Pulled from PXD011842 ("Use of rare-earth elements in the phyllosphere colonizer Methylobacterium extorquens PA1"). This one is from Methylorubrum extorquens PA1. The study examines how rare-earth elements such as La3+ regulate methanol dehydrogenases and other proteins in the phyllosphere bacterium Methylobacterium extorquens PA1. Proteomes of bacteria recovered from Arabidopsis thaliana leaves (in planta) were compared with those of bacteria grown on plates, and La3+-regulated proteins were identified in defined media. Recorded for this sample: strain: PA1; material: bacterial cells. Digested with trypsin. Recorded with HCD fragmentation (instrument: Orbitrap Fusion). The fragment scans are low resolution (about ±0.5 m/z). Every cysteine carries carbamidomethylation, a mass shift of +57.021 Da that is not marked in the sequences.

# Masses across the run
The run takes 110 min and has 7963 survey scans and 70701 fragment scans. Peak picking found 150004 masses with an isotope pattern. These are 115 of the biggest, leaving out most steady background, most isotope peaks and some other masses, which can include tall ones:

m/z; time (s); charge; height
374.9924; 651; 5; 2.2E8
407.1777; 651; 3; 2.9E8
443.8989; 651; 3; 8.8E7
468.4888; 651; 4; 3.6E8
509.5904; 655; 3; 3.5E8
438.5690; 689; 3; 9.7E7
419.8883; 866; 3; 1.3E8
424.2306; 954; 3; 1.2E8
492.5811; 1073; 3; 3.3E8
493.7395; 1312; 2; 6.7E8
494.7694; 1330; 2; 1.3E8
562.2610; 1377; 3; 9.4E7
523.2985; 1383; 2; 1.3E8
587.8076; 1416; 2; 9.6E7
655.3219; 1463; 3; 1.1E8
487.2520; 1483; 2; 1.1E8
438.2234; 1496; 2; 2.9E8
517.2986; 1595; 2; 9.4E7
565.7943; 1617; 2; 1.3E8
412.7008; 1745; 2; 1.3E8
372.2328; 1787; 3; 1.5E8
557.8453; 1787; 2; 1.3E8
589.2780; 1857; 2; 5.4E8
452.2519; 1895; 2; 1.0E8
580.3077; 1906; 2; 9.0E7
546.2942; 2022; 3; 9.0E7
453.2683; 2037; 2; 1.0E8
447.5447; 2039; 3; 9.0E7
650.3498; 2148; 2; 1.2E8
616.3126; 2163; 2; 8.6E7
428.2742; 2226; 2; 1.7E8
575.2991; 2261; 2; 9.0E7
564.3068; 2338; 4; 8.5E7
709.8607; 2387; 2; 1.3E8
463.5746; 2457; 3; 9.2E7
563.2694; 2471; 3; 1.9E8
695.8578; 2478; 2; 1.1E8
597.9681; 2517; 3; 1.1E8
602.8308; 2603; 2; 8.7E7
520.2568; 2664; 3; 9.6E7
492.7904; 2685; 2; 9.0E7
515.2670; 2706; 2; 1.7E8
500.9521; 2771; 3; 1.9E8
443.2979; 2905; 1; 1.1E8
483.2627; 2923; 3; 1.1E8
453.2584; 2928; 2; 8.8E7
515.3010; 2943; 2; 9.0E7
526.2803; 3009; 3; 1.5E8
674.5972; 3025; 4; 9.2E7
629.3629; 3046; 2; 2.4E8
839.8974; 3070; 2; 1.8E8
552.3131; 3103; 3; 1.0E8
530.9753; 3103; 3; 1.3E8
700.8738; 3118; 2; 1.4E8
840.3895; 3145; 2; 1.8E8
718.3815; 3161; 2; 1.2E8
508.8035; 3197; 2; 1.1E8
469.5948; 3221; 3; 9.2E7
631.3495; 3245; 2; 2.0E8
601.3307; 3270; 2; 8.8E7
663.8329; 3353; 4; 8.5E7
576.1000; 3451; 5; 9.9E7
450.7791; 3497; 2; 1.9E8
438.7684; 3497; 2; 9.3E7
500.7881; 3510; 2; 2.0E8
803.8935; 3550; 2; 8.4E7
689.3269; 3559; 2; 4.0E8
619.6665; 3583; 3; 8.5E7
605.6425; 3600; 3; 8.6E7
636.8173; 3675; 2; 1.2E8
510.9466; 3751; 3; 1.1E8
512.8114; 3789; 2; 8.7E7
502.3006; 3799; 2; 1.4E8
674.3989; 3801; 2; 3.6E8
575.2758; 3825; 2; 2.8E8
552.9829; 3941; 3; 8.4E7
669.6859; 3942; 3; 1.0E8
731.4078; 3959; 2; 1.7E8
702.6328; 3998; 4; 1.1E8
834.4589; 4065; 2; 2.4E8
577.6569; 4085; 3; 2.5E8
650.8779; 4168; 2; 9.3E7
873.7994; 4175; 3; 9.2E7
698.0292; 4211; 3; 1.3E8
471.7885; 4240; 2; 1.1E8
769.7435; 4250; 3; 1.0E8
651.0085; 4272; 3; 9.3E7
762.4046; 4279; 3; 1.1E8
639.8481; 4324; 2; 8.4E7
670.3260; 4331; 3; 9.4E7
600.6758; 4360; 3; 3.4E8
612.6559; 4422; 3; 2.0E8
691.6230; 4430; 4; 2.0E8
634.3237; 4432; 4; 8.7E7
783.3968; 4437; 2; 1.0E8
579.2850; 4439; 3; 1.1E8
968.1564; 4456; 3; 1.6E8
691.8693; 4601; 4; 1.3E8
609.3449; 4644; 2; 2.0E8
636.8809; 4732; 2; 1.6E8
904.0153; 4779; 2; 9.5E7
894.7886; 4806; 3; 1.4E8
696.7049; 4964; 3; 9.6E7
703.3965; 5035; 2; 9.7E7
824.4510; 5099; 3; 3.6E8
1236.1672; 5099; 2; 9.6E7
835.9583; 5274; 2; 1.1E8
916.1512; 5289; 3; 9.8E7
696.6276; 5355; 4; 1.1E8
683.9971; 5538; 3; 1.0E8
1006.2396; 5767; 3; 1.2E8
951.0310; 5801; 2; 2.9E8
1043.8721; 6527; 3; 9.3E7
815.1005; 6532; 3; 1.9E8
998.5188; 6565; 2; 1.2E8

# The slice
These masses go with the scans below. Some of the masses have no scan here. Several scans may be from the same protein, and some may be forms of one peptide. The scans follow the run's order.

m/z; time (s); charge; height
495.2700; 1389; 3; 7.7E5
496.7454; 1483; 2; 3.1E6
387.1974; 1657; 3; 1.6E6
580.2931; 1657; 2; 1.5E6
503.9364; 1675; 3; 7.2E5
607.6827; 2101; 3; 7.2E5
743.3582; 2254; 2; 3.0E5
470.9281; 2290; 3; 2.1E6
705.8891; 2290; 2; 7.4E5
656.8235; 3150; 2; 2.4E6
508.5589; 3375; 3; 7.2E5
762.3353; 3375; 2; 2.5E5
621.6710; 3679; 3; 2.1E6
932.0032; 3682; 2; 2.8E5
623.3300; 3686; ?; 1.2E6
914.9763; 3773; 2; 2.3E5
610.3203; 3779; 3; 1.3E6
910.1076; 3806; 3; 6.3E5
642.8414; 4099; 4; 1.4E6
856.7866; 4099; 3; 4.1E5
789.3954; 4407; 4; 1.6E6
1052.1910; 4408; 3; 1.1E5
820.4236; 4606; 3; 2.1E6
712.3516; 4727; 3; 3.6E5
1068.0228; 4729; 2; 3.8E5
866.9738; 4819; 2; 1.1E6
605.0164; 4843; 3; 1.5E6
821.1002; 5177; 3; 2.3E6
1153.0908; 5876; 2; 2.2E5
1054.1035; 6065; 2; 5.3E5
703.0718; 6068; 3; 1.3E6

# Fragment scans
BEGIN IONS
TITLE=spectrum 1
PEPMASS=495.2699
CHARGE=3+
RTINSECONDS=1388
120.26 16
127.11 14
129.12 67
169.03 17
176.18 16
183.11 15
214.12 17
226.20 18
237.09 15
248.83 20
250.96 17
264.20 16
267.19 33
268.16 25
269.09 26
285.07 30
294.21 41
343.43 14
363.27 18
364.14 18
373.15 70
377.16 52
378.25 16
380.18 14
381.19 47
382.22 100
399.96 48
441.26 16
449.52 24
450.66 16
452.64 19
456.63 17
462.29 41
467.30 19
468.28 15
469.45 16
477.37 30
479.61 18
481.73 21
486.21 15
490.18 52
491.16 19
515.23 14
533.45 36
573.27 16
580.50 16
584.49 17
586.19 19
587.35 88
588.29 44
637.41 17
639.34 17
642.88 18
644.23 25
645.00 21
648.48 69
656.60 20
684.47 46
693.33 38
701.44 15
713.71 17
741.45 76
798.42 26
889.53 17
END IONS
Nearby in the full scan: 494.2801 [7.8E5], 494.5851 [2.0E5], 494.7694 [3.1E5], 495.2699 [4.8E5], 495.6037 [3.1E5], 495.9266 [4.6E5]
What each peak is: 587.35 -> y_5; 490.18 -> y_4; 377.16 -> y_3; 588.29 -> y_5 isotope; 462.29 -> y_12+++; 693.33 -> y_12++; 644.23 -> y_11++; 449.52 -> b_8++; 491.16 -> y_4 isotope; 169.03 -> a_2; 378.25 -> y_3 isotope; 580.50 -> y_10++
Hits:
1. VPKKEEADPLAMR (confidence 0.99)

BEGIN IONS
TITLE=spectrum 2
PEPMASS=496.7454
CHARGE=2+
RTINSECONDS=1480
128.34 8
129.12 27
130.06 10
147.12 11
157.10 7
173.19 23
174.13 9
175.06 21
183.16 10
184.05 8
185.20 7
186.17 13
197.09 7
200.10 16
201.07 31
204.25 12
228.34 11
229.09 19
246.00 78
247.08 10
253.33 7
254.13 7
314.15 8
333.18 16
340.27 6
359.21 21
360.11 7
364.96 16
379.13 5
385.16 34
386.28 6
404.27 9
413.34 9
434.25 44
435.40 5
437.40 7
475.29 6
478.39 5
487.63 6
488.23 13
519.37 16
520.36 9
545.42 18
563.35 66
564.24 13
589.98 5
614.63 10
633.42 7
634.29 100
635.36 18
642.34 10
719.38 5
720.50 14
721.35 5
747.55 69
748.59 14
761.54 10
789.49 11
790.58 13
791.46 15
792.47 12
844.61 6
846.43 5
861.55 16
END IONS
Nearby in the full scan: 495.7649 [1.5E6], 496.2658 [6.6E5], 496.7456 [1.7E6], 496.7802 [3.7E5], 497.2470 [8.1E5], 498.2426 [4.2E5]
What each peak is: 634.29 -> y_6; 246.00 -> b_2; 747.55 -> y_7; 563.35 -> y_5; 434.25 -> y_4; 175.06 -> y_1; 359.21 -> b_3; 229.09 -> b_2-NH3; 635.36 -> y_6 isotope; 861.55 -> y_8; 333.18 -> y_3; 748.59 -> y_7 isotope; 564.24 -> y_5 isotope; 642.34 -> b_6-H2O; 157.10 -> y_1-H2O; 360.11 -> b_3 isotope; 435.40 -> y_4 isotope
Hits:
1. MNLAETGTR (confidence 0.99)

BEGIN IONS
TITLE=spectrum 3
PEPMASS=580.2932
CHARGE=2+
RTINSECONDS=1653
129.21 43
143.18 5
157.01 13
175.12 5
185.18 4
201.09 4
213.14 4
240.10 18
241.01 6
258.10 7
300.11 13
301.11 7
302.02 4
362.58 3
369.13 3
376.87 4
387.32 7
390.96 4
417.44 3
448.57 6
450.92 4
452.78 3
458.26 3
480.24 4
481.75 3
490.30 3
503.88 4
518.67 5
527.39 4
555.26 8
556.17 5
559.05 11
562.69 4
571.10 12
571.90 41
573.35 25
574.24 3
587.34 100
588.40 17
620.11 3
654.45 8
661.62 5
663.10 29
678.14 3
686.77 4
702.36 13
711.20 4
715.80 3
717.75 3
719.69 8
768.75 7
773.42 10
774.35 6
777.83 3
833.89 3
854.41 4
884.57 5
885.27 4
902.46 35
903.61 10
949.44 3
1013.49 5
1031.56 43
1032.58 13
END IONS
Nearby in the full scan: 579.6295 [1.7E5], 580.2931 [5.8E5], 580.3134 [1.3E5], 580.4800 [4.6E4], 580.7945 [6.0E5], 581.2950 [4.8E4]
What each peak is: 587.34 -> y_5; 1031.56 -> y_9; 902.46 -> y_8; 573.35 -> b_5; 240.10 -> b_2-H2O; 588.40 -> y_5 isotope; 1032.58 -> y_9 isotope; 702.36 -> y_6; 157.01 -> y_1-H2O; 571.10 -> prec-H2O++; 903.61 -> y_8 isotope; 773.42 -> y_7; 555.26 -> b_5-H2O; 258.10 -> b_2; 774.35 -> y_7 isotope; 175.12 -> y_1; 1013.49 -> y_9-H2O; 854.41 -> b_8; 458.26 -> b_4; 490.30 -> y_4; 369.13 -> b_3-H2O; 574.24 -> b_5 isotope
Hits:
1. KEEADPLAMR (confidence 0.99)

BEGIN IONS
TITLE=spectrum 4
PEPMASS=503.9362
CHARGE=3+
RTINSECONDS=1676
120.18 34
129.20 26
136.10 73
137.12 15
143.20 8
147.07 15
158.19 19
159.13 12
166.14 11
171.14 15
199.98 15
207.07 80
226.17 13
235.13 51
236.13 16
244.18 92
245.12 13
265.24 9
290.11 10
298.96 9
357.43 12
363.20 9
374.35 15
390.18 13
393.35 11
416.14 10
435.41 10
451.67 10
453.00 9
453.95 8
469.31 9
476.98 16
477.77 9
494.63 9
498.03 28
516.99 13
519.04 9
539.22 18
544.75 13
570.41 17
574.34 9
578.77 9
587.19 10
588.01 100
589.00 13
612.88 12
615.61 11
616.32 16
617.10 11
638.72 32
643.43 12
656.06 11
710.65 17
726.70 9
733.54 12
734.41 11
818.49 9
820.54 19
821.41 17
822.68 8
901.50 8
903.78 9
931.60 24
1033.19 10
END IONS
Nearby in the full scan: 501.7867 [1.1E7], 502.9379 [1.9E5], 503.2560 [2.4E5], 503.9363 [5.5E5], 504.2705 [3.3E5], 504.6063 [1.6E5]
What each peak is: none
Hits: not identified

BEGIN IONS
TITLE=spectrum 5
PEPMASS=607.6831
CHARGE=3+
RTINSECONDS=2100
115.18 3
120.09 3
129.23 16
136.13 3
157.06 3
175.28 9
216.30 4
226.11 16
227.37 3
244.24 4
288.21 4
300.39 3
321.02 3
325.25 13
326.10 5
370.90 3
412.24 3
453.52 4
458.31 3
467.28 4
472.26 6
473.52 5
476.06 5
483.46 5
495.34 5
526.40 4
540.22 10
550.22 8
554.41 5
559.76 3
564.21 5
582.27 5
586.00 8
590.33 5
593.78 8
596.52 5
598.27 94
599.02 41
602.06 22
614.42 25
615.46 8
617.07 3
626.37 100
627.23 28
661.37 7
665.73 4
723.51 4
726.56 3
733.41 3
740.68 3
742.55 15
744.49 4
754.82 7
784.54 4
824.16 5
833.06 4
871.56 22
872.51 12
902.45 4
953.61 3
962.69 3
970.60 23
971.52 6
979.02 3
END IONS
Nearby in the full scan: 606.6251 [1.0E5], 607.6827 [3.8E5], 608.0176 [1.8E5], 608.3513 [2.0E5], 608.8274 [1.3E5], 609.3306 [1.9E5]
What each peak is: 626.37 -> b_6; 598.27 -> y_10++; 627.23 -> b_6 isotope; 614.42 -> y_5; 970.60 -> y_8; 602.06 -> prec-H2O+++; 871.56 -> y_7; 129.23 -> a_1; 742.55 -> y_6; 872.51 -> y_7 isotope; 540.22 -> b_10++; 175.28 -> y_1; 615.46 -> y_5 isotope; 971.52 -> y_8 isotope; 476.06 -> b_9++; 723.51 -> b_7; 833.06 -> y_15++; 953.61 -> y_8-NH3
Hits:
1. RIAVADPKVEQPTLQR (confidence 0.98)

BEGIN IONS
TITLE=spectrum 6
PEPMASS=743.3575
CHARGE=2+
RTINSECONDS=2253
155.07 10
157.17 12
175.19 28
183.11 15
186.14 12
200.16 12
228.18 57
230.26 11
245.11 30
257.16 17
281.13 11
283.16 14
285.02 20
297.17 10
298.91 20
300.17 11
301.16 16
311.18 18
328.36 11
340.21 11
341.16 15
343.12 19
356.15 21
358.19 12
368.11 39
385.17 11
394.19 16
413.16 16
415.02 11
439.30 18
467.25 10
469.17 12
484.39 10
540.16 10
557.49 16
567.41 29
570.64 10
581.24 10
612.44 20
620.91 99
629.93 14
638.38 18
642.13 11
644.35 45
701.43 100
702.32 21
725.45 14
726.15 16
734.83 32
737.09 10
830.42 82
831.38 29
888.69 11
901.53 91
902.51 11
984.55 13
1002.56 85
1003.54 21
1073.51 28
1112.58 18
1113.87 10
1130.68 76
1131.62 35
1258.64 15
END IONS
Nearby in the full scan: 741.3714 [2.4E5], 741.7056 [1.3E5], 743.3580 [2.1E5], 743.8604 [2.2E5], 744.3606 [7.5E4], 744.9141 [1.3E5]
What each peak is: 701.43 -> y_6; 901.53 -> y_8; 1002.56 -> y_9; 830.42 -> y_7; 1130.68 -> y_11; 228.18 -> b_3; 644.35 -> y_5; 1131.62 -> y_11 isotope; 734.83 -> prec-H2O++; 567.41 -> b_7-H2O; 831.38 -> y_7 isotope; 175.19 -> y_1; 1073.51 -> y_10; 702.32 -> y_6 isotope; 356.15 -> b_4; 1003.54 -> y_9 isotope; 638.38 -> b_8-H2O; 1112.58 -> y_11-H2O; 413.16 -> b_5; 1258.64 -> y_12; 629.93 -> y_12++; 984.55 -> y_9-H2O; 157.17 -> y_1-H2O; 200.16 -> a_3; 902.51 -> y_8 isotope; 484.39 -> b_6; 467.25 -> b_6-NH3
Hits:
1. AGVQGATAEGPGWER (confidence 0.99)

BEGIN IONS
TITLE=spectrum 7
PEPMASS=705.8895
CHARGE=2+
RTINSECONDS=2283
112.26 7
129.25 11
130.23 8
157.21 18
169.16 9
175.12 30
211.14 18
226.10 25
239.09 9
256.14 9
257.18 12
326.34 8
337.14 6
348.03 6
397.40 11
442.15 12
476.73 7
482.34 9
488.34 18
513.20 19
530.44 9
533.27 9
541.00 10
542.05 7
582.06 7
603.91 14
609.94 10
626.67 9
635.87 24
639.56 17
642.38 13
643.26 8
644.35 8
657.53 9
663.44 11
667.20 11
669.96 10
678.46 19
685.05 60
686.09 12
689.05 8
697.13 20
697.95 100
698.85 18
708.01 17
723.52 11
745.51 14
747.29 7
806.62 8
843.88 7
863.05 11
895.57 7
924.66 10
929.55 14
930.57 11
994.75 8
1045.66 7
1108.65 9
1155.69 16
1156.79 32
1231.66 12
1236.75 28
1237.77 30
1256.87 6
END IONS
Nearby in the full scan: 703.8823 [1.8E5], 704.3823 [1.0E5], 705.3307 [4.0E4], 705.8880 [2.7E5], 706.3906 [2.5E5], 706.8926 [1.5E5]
What each peak is: 175.12 -> y_1; 1236.75 -> b_12; 697.13 -> prec-H2O++; 157.21 -> y_1-H2O; 488.34 -> y_4; 1155.69 -> y_11; 929.55 -> y_9; 745.51 -> y_7; 129.25 -> a_1; 723.52 -> b_7; 256.14 -> b_2; 482.34 -> b_4; 895.57 -> a_9
Hits:
1. RVPEALGAEAIER (confidence 0.99)

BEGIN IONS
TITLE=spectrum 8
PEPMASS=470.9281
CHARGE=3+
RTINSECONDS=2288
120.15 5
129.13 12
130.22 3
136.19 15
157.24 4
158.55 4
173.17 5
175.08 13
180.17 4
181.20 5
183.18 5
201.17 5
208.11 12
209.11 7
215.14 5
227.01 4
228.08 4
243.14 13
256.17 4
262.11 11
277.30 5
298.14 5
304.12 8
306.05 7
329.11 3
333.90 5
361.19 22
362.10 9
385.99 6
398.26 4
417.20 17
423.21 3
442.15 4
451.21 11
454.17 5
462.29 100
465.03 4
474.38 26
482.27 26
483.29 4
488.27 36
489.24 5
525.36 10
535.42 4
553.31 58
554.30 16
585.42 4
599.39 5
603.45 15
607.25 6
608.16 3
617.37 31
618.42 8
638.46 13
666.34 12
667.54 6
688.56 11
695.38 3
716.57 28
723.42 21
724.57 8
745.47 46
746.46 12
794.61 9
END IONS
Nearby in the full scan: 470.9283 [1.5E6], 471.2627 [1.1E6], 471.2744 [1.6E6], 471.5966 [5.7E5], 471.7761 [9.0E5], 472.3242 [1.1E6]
Same neutral mass as scan 7, at another charge and at about the same time. Shared peaks include that scan's b_2, b_4, b_7, y_1, y_4 and y_7.
What each peak is: 462.29 -> b_9++; 553.31 -> b_5; 745.47 -> y_7; 488.27 -> y_4; 617.37 -> y_5; 482.27 -> b_4; 723.42 -> b_7; 417.20 -> y_3; 175.08 -> y_1; 666.34 -> b_6; 129.13 -> a_1; 746.46 -> y_7 isotope; 525.36 -> a_5; 618.42 -> y_5 isotope; 304.12 -> y_2; 724.57 -> b_7 isotope; 667.54 -> b_6 isotope; 599.39 -> y_5-H2O; 489.24 -> y_4 isotope; 256.17 -> b_2; 483.29 -> b_4 isotope
Hits:
1. RVPEALGAEAIER (confidence 0.99)

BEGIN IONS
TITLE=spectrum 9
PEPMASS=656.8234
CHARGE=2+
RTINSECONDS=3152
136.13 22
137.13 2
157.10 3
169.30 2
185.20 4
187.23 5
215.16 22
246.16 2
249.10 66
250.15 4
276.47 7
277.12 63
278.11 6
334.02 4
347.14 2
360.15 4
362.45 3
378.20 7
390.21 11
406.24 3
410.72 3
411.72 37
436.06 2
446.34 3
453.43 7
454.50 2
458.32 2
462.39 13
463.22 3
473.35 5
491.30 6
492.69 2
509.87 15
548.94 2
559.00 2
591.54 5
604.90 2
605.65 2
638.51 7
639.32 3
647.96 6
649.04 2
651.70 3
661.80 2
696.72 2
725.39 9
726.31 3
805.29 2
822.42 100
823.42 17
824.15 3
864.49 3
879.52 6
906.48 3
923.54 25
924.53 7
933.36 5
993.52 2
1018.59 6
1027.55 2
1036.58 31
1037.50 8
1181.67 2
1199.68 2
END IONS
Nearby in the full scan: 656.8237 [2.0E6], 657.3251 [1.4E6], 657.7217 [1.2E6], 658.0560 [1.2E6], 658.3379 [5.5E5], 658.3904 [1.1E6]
What each peak is: 822.42 -> y_7; 249.10 -> a_2; 277.12 -> b_2; 411.72 -> y_7++; 1036.58 -> y_9; 923.54 -> y_8; 136.13 -> immonium Y; 823.42 -> y_7 isotope; 509.87 -> y_9-H2O++; 462.39 -> y_8++; 390.21 -> b_3; 725.39 -> y_6; 1037.50 -> y_9 isotope; 924.53 -> y_8 isotope; 638.51 -> y_5; 1018.59 -> y_9-H2O; 647.96 -> prec-H2O++; 491.30 -> b_4; 473.35 -> b_4-H2O; 726.31 -> y_6 isotope; 639.32 -> y_5 isotope; 362.45 -> a_3; 906.48 -> y_8-NH3; 157.10 -> y_1-H2O; 1199.68 -> y_10; 347.14 -> y_3; 246.16 -> y_2; 1181.67 -> y_10-H2O
Hits:
1. LYLTPSCMTAR (confidence 0.99)

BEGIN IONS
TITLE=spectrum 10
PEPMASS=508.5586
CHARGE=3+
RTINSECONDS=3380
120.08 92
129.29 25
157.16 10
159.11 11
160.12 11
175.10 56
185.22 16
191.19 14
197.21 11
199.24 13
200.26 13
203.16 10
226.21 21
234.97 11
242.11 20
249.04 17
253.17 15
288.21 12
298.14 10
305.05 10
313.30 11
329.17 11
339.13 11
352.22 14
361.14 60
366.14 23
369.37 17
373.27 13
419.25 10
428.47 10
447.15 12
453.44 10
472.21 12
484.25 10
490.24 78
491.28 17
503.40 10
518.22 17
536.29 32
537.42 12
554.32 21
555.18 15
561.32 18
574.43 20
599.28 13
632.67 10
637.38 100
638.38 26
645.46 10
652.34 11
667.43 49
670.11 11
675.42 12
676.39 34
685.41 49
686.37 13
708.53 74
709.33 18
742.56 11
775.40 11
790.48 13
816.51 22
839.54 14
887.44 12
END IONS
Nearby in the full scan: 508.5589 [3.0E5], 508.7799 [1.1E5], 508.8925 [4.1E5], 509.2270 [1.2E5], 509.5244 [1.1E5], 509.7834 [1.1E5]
What each peak is: 637.38 -> y_5; 120.08 -> immonium F; 490.24 -> y_4; 708.53 -> y_6; 361.14 -> y_3; 175.10 -> y_1; 685.41 -> b_6; 536.29 -> y_9++; 638.38 -> y_5 isotope; 366.14 -> b_3; 816.51 -> b_7; 554.32 -> b_5; 709.33 -> y_6 isotope; 491.28 -> y_4 isotope; 253.17 -> b_2; 839.54 -> y_7; 686.37 -> b_6 isotope; 675.42 -> b_12++; 887.44 -> b_8; 453.44 -> b_4; 157.16 -> y_1-H2O
Hits:
1. DHLSTMMAFEADR (confidence 0.99)

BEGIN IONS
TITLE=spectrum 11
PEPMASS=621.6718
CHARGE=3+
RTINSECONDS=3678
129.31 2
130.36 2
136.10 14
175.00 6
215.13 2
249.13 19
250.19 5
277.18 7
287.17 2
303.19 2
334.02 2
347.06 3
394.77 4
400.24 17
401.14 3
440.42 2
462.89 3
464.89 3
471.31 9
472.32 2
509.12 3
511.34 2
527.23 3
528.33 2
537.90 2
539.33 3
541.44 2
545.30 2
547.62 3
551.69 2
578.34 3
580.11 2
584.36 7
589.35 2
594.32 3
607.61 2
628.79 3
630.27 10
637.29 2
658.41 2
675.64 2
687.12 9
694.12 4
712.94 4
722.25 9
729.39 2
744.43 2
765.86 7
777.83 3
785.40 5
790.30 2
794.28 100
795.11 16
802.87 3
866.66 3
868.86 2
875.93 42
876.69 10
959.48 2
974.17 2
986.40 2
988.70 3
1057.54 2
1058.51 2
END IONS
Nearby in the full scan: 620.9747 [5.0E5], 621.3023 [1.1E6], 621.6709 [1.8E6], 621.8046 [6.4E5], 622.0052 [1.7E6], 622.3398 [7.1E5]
What each peak is: 794.28 -> y_15++; 875.93 -> y_16++; 249.13 -> a_2; 136.10 -> immonium Y; 630.27 -> y_11++; 722.25 -> y_13++; 277.18 -> b_2; 175.00 -> y_1; 594.32 -> y_10++
Hits:
1. IYGSALAIGETVEEVRR (confidence 0.99)

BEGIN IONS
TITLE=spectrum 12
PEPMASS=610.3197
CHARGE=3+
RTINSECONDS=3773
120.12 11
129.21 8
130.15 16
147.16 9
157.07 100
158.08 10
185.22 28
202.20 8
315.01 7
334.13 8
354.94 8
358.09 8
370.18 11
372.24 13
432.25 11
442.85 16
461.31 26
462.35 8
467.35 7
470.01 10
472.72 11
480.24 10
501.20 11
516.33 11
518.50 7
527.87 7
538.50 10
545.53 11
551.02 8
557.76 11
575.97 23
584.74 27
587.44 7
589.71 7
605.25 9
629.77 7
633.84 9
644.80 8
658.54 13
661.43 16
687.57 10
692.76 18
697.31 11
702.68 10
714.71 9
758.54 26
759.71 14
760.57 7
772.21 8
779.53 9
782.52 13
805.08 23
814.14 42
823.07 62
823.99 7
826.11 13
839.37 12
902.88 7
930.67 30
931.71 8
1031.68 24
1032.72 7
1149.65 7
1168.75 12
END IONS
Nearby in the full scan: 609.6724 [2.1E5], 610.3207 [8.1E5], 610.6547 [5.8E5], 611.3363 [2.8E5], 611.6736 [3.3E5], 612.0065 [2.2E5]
What each peak is: 157.07 -> a_2; 823.07 -> y_16++; 814.14 -> y_16-H2O++; 930.67 -> y_10; 185.22 -> b_2; 584.74 -> b_11++ or y_12++; 461.31 -> y_5; 758.54 -> y_15++ or y_8-H2O; 1031.68 -> y_11; 575.97 -> b_11-H2O++ or y_12-H2O++; 661.43 -> y_7 or b_6; 130.15 -> y_1-NH3; 658.54 -> y_13++; 1168.75 -> y_12 or b_11; 516.33 -> y_11++; 120.12 -> immonium F; 470.01 -> b_9-H2O++; 147.16 -> y_1; 931.71 -> y_10 isotope; 462.35 -> y_5 isotope; 129.21 -> y_1-H2O; 518.50 -> b_10-H2O++; 1032.72 -> y_11 isotope
Hits:
1. AIELSFHTGPDSIGGSLK (confidence 0.99)

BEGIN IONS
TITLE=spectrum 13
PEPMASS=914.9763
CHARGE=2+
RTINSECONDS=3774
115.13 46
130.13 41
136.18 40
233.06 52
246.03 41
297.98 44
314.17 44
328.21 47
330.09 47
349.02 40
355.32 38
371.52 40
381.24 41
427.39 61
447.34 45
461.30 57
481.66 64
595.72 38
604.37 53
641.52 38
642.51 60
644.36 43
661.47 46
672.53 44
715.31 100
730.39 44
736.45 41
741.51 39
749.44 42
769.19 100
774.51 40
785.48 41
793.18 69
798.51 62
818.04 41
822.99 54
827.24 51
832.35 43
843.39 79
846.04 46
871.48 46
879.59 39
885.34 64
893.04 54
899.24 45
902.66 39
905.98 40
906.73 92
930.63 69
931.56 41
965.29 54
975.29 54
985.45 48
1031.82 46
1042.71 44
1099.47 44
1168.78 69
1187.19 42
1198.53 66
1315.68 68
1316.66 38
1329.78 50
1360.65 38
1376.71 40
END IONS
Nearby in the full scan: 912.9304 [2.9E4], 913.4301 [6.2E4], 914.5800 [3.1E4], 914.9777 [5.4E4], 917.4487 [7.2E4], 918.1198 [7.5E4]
Same neutral mass as scan 12, at another charge and at about the same time. Shared peaks include scan 12's y_5, y_10, y_11 and y_16++.
What each peak is: 1168.78 -> y_12; 930.63 -> y_10; 1315.68 -> y_13; 798.51 -> b_7; 427.39 -> b_4; 461.30 -> y_5; 822.99 -> y_16++; 661.47 -> y_7 or b_6; 1031.82 -> y_11; 314.17 -> b_3; 931.56 -> y_10 isotope; 905.98 -> prec-H2O++; 879.59 -> y_17++; 1316.66 -> y_13 isotope
Hits:
1. AIELSFHTGPDSIGGSLK (confidence 0.99)

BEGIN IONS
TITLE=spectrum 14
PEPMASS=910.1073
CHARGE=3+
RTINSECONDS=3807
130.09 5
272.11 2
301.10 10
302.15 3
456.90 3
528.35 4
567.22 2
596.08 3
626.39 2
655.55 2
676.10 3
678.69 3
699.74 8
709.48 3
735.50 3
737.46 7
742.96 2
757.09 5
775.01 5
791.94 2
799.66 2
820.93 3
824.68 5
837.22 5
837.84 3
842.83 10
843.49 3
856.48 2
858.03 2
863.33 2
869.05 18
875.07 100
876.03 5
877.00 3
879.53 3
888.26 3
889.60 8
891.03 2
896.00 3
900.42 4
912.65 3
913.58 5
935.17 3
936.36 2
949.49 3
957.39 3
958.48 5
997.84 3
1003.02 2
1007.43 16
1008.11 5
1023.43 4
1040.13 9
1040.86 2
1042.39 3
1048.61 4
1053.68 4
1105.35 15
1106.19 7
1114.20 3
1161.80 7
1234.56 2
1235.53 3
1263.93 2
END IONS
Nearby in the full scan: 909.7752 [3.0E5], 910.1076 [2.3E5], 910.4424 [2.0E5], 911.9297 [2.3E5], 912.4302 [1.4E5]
What each peak is: none
Hits: unassigned

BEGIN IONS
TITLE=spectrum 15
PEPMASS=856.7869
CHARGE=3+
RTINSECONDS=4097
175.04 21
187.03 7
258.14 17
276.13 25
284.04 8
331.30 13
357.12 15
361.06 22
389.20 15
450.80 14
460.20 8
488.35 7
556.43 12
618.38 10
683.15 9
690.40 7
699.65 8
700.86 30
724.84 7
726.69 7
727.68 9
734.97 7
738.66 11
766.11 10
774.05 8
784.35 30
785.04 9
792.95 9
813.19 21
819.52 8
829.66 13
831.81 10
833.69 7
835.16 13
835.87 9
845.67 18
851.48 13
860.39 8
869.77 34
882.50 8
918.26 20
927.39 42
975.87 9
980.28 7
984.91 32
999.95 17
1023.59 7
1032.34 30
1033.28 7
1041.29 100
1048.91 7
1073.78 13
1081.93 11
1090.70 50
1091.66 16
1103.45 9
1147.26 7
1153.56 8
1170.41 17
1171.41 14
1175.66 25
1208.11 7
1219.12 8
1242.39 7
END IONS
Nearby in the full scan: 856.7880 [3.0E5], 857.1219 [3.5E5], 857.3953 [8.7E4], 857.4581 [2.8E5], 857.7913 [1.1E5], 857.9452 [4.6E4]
What each peak is: 1041.29 -> y_18++; 1090.70 -> y_19++; 927.39 -> y_16++; 869.77 -> y_15++; 984.91 -> y_17++; 276.13 -> b_3; 1175.66 -> y_21++; 813.19 -> y_22+++ or b_8-H2O; 175.04 -> y_1; 258.14 -> b_3-H2O; 389.20 -> b_4; 450.80 -> y_7++; 331.30 -> y_2; 835.16 -> b_16++; 556.43 -> y_14+++; 618.38 -> y_16+++; 727.68 -> y_19+++; 699.65 -> y_11++ or b_14++; 1219.12 -> y_22++; 860.39 -> y_15-H2O++; 460.20 -> y_3; 882.50 -> y_7-H2O; 1147.26 -> y_20++; 734.97 -> y_12++; 488.35 -> b_5
Hits:
1. MSGLVLDDAVVAPERDVVLEERR (confidence 0.99)

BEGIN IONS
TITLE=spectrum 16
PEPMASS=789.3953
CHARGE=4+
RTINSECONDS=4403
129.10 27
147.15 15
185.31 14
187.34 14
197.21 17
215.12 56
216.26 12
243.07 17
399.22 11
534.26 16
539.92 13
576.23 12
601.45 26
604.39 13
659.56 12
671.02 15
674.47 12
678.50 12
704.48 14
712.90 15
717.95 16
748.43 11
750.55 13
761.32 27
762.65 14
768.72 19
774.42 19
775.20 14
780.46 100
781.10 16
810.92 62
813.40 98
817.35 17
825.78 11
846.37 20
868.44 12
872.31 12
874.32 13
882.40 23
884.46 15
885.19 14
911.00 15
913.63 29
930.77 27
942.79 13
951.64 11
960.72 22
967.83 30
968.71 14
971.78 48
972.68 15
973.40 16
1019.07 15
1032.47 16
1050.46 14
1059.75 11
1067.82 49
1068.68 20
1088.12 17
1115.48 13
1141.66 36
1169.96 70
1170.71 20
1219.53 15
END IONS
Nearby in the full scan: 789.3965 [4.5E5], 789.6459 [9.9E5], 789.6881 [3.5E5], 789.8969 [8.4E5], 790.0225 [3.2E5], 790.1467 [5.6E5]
What each peak is: 780.46 -> y_21+++ or b_22+++; 813.40 -> y_22+++; 1169.96 -> y_21++ or b_22++; 215.12 -> a_2; 1067.82 -> y_19++ or y_9; 971.78 -> y_27+++; 967.83 -> y_17++; 913.63 -> y_25+++ or y_8-NH3; 761.32 -> y_20+++; 601.45 -> y_5; 882.40 -> b_17++; 243.07 -> b_2; 817.35 -> y_7 or b_8; 1032.47 -> y_18++; 534.26 -> y_9++; 911.00 -> y_16++; 1219.53 -> y_22++; 1050.46 -> y_9-NH3; 874.32 -> b_9; 942.79 -> y_26+++; 399.22 -> b_4-H2O
Hits:
1. EISSSDVVGFAEITGDRNPIHLSEHFAAR (confidence 0.99)

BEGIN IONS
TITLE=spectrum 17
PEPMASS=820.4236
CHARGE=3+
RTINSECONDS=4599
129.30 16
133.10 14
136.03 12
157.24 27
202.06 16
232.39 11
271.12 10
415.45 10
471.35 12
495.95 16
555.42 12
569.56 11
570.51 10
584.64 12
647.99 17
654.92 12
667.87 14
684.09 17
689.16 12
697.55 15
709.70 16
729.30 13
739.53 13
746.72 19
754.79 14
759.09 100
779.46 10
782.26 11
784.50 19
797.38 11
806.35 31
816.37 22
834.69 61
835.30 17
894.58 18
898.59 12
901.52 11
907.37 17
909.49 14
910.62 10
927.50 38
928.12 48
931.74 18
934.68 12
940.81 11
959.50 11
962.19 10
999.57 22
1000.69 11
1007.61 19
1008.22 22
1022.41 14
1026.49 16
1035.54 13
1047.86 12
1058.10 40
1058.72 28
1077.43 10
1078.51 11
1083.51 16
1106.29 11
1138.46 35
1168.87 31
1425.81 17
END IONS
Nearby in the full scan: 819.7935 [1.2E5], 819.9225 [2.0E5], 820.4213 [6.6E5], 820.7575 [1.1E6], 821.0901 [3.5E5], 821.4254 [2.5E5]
What each peak is: 759.09 -> y_21+++; 834.69 -> y_16++; 1058.10 -> y_20++; 927.50 -> y_18++; 1138.46 -> y_21++; 806.35 -> y_15++; 1168.87 -> y_11; 157.24 -> a_2; 1007.61 -> y_19++; 684.09 -> y_13++; 471.35 -> y_4; 940.81 -> y_9
Hits:
1. LACTCSVGDEVVLDGEALVKVPK (confidence 0.99)

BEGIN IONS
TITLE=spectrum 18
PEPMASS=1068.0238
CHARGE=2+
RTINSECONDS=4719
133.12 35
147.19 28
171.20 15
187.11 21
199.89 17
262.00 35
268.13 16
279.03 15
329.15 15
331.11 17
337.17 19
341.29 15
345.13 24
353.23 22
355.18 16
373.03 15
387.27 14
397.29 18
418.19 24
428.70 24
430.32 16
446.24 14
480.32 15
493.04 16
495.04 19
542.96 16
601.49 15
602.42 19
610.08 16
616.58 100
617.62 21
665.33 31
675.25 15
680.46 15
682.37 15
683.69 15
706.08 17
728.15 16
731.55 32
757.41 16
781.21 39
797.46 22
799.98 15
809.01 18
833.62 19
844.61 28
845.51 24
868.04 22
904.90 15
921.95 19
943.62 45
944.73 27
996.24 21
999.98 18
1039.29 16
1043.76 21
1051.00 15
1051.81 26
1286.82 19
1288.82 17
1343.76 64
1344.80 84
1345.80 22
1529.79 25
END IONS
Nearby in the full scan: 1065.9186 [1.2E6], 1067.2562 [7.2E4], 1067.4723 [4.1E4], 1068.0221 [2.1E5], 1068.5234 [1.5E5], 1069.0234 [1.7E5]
Compared with scan 17, this peptide measures about 324.22 Da lighter. Moved by the same mass: that scan's y_4 to 147.19 (y_1 here), y_9 to 616.58 (y_6 here), y_11 to 844.61 (y_8 here).
What each peak is: 616.58 -> y_6; 1343.76 -> y_13; 943.62 -> y_9; 731.55 -> y_7; 665.33 -> a_6; 147.19 -> y_1; 844.61 -> y_8; 944.73 -> y_9 isotope; 1529.79 -> y_15; 418.19 -> a_4; 345.13 -> b_3; 617.62 -> y_6 isotope; 1286.82 -> y_12; 430.32 -> y_4; 341.29 -> y_3-H2O; 675.25 -> b_6-H2O; 446.24 -> b_4
Hits:
1. LACTCSVGDEVVLDGEALVK (confidence 0.99)

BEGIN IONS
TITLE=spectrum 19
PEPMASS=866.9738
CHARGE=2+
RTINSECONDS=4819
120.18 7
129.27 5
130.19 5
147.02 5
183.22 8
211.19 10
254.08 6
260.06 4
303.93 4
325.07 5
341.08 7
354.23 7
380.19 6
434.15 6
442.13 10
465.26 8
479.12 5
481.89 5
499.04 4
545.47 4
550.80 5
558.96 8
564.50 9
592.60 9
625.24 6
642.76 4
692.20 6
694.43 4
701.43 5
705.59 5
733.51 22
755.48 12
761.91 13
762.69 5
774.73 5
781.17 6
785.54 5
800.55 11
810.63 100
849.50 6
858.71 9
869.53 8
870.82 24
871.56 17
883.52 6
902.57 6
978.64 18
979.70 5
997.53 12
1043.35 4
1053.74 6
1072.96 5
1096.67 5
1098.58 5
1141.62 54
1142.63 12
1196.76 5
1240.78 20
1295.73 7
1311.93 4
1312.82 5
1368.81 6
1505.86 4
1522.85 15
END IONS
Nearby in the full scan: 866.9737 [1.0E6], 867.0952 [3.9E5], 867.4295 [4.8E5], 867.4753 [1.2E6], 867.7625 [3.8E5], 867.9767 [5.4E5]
What each peak is: 810.63 -> y_15++; 1141.62 -> y_9; 733.51 -> y_13++; 1240.78 -> y_10; 978.64 -> y_8; 1522.85 -> y_14; 761.91 -> y_14++; 1142.63 -> y_9 isotope; 755.48 -> b_8; 211.19 -> b_2; 592.60 -> b_7; 564.50 -> a_7; 465.26 -> a_6; 183.22 -> a_2; 120.18 -> immonium F; 1368.81 -> y_12; 979.70 -> y_8 isotope; 1505.86 -> y_14-NH3
Hits:
1. LPGPGAVYISQTLNFR (confidence 0.99)

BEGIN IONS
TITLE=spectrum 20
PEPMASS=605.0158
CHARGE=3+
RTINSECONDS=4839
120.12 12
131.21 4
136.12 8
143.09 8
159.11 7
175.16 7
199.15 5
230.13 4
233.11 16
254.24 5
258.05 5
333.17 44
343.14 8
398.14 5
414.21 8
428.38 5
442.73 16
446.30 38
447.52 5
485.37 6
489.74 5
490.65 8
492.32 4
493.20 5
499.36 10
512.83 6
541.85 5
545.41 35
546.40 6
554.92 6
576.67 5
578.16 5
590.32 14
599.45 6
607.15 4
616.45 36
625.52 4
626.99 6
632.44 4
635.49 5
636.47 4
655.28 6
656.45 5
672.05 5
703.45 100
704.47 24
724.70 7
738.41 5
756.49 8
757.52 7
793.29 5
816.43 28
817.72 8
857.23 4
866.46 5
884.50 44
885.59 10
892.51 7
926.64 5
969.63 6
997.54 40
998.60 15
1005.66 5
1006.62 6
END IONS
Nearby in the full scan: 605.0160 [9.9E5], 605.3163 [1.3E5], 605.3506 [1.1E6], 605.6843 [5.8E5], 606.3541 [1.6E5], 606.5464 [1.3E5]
What each peak is: 703.45 -> y_7; 333.17 -> y_3; 884.50 -> b_9; 997.54 -> b_10; 446.30 -> y_4; 616.45 -> y_6; 545.41 -> y_5; 816.43 -> y_8; 704.47 -> y_7 isotope; 442.73 -> b_9++; 998.60 -> b_10 isotope; 590.32 -> b_12-H2O++; 885.59 -> b_9 isotope; 499.36 -> b_10++; 756.49 -> b_7; 136.12 -> immonium Y; 414.21 -> b_8++; 175.16 -> y_1; 546.40 -> y_5 isotope; 428.38 -> y_4-H2O; 738.41 -> b_7-H2O; 866.46 -> b_9-H2O; 492.32 -> b_5
Hits:
1. IAHGLYTAGLISAVLGTR (confidence 0.99)

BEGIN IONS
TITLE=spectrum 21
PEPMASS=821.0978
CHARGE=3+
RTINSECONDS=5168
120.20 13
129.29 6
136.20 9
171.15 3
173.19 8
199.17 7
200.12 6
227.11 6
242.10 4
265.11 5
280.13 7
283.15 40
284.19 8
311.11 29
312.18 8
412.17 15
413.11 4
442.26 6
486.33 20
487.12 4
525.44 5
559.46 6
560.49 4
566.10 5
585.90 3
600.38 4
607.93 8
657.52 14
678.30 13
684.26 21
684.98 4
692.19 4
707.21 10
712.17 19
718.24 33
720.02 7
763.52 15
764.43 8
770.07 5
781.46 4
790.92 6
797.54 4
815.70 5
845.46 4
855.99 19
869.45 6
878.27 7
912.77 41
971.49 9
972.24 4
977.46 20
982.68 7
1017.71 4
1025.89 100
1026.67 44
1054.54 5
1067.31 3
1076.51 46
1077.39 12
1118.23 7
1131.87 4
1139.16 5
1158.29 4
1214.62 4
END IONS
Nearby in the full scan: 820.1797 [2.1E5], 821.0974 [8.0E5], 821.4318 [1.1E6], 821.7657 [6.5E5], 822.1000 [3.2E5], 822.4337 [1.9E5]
What each peak is: 1025.89 -> y_19++; 1076.51 -> y_20++; 912.77 -> y_17++; 283.15 -> a_2; 311.11 -> b_2; 684.26 -> y_19+++; 977.46 -> y_18++; 486.33 -> y_8++; 412.17 -> b_3; 763.52 -> y_14++; 657.52 -> y_12++; 120.20 -> immonium F; 707.21 -> y_13++; 136.20 -> immonium Y; 971.49 -> y_8; 607.93 -> y_11++; 280.13 -> y_4++; 559.46 -> y_4; 413.11 -> b_3 isotope; 1214.62 -> y_11
Hits:
1. FYTPENAILVVAGDVTPDEVRR (confidence 0.90)

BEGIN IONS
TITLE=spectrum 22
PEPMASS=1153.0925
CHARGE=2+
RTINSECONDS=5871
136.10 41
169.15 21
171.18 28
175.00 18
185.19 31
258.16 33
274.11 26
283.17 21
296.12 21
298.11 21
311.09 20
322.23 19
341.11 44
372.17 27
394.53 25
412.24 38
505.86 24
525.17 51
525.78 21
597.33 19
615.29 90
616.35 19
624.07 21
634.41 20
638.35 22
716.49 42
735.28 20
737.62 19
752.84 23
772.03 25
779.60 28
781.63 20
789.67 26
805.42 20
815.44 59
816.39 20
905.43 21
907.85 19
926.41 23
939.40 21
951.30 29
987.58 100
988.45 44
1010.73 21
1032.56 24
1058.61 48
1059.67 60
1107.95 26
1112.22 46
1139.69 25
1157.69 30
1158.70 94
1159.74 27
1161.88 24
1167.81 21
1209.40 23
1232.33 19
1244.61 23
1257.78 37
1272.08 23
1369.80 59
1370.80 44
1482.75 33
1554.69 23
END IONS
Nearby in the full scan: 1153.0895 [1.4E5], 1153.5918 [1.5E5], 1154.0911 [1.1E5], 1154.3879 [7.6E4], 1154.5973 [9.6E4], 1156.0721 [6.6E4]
Against scan 21, this peptide measures about 156.10 Da lighter. Recurring here: that scan's b_2 and b_3. Shifted by that mass: scan 21's y_8 to 815.44 (y_7 here), y_11 to 1058.61 (y_10 here).
What each peak is: 987.58 -> y_9; 615.29 -> y_5; 815.44 -> y_7; 1369.80 -> y_13; 1058.61 -> y_10; 988.45 -> y_9 isotope; 1370.80 -> y_13 isotope; 716.49 -> y_6; 136.10 -> immonium Y; 412.24 -> b_3; 1482.75 -> y_14; 1157.69 -> y_11; 274.11 -> y_2; 1139.69 -> y_11-H2O; 1032.56 -> b_9-NH3; 638.35 -> b_5; 283.17 -> a_2; 805.42 -> b_7-H2O; 816.39 -> y_7 isotope; 735.28 -> b_6-NH3; 311.09 -> b_2; 597.33 -> y_5-H2O; 616.35 -> y_5 isotope
Hits:
1. FYTPENAILVVAGDVTPDEVR (confidence 0.99)

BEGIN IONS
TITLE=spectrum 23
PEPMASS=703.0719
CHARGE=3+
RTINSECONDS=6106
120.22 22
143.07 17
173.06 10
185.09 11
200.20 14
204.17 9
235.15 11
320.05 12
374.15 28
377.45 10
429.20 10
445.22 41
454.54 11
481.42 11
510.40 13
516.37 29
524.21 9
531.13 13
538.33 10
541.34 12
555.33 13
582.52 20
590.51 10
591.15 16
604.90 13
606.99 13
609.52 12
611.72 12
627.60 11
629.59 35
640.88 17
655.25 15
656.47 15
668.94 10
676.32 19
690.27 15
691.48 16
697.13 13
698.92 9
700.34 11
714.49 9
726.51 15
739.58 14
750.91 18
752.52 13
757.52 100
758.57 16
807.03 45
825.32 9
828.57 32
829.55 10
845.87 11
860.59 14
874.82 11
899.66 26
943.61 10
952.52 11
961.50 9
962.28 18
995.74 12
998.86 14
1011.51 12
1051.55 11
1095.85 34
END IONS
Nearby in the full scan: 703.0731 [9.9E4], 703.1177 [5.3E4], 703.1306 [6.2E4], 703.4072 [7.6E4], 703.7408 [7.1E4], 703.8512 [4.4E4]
What each peak is: 757.52 -> y_9; 445.22 -> y_5; 629.59 -> y_7; 1095.85 -> b_14; 828.57 -> y_10; 516.37 -> y_6; 374.15 -> y_4; 899.66 -> y_11; 676.32 -> b_17++; 758.57 -> y_9 isotope; 200.20 -> a_3; 604.90 -> b_15++; 510.40 -> b_7-H2O; 609.52 -> b_8-H2O; 627.60 -> y_15++ or b_8; 700.34 -> y_8; 829.55 -> y_10 isotope
Hits:
1. GIGTGAAVGLGIAGLAAGAIAAGAAR (confidence 0.90)

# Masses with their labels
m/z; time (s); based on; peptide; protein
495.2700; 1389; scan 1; VPKKEEADPLAMR; croR
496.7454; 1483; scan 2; MNLAETGTR; pqqE
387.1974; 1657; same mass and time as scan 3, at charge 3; KEEADPLAMR; croR
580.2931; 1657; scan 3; KEEADPLAMR; croR
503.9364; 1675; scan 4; unlabelled; -
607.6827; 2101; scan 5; RIAVADPKVEQPTLQR; pqqE
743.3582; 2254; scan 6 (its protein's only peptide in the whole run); AGVQGATAEGPGWER; ATP-binding protein (A0AAX3WAJ5) (rests on one peptide)
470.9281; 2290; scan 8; RVPEALGAEAIER; pqqE
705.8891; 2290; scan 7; RVPEALGAEAIER; pqqE
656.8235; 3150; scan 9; LYLTPSCMTAR; pqqE
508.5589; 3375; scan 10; DHLSTMMAFEADR; pqqE
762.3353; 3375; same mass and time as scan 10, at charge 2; DHLSTMMAFEADR; pqqE
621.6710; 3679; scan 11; IYGSALAIGETVEEVRR; pqqE
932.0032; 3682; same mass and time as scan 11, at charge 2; IYGSALAIGETVEEVRR; pqqE
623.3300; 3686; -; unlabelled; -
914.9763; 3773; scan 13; AIELSFHTGPDSIGGSLK; pqqE
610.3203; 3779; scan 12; AIELSFHTGPDSIGGSLK; pqqE
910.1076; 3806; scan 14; unlabelled; -
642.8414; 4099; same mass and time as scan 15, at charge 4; MSGLVLDDAVVAPERDVVLEERR; pqqE
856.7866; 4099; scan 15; MSGLVLDDAVVAPERDVVLEERR; pqqE
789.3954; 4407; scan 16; EISSSDVVGFAEITGDRNPIHLSEHFAAR; croR
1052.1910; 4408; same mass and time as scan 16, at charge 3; EISSSDVVGFAEITGDRNPIHLSEHFAAR; croR
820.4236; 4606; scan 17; LACTCSVGDEVVLDGEALVKVPK; croR
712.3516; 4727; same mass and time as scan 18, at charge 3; LACTCSVGDEVVLDGEALVK; croR
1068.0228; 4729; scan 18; LACTCSVGDEVVLDGEALVK; croR
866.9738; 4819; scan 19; LPGPGAVYISQTLNFR; croR
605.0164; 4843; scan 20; IAHGLYTAGLISAVLGTR; croR
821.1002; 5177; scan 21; FYTPENAILVVAGDVTPDEVRR; pqqE
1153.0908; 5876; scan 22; FYTPENAILVVAGDVTPDEVR; pqqE
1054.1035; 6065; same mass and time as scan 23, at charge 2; GIGTGAAVGLGIAGLAAGAIAAGAAR; Transmembrane protein (A0A1S1P9T5)
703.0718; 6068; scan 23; GIGTGAAVGLGIAGLAAGAIAAGAAR; Transmembrane protein (A0A1S1P9T5)

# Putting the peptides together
- Scans 1, 3, 16, 17, 18, 19 and 20: 7 peptides of 3-hydroxybutyryl-CoA dehydratase (croR, A0A1S1NVD2, Methylorubrum extorquens). These scans cover residues 24-52, 59-92 and 119-151 of its 157 residues.
- Scans 2, 5, 7, 8, 9, 10, 11, 12, 13, 15, 21 and 22: 10 peptides of Protease (pqqE, Q49145, Methylorubrum extorquens). These scans cover residues 162-197, 248-269, 300-326, 401-413, 435-451, 518-526 and 604-621 of its 709 residues.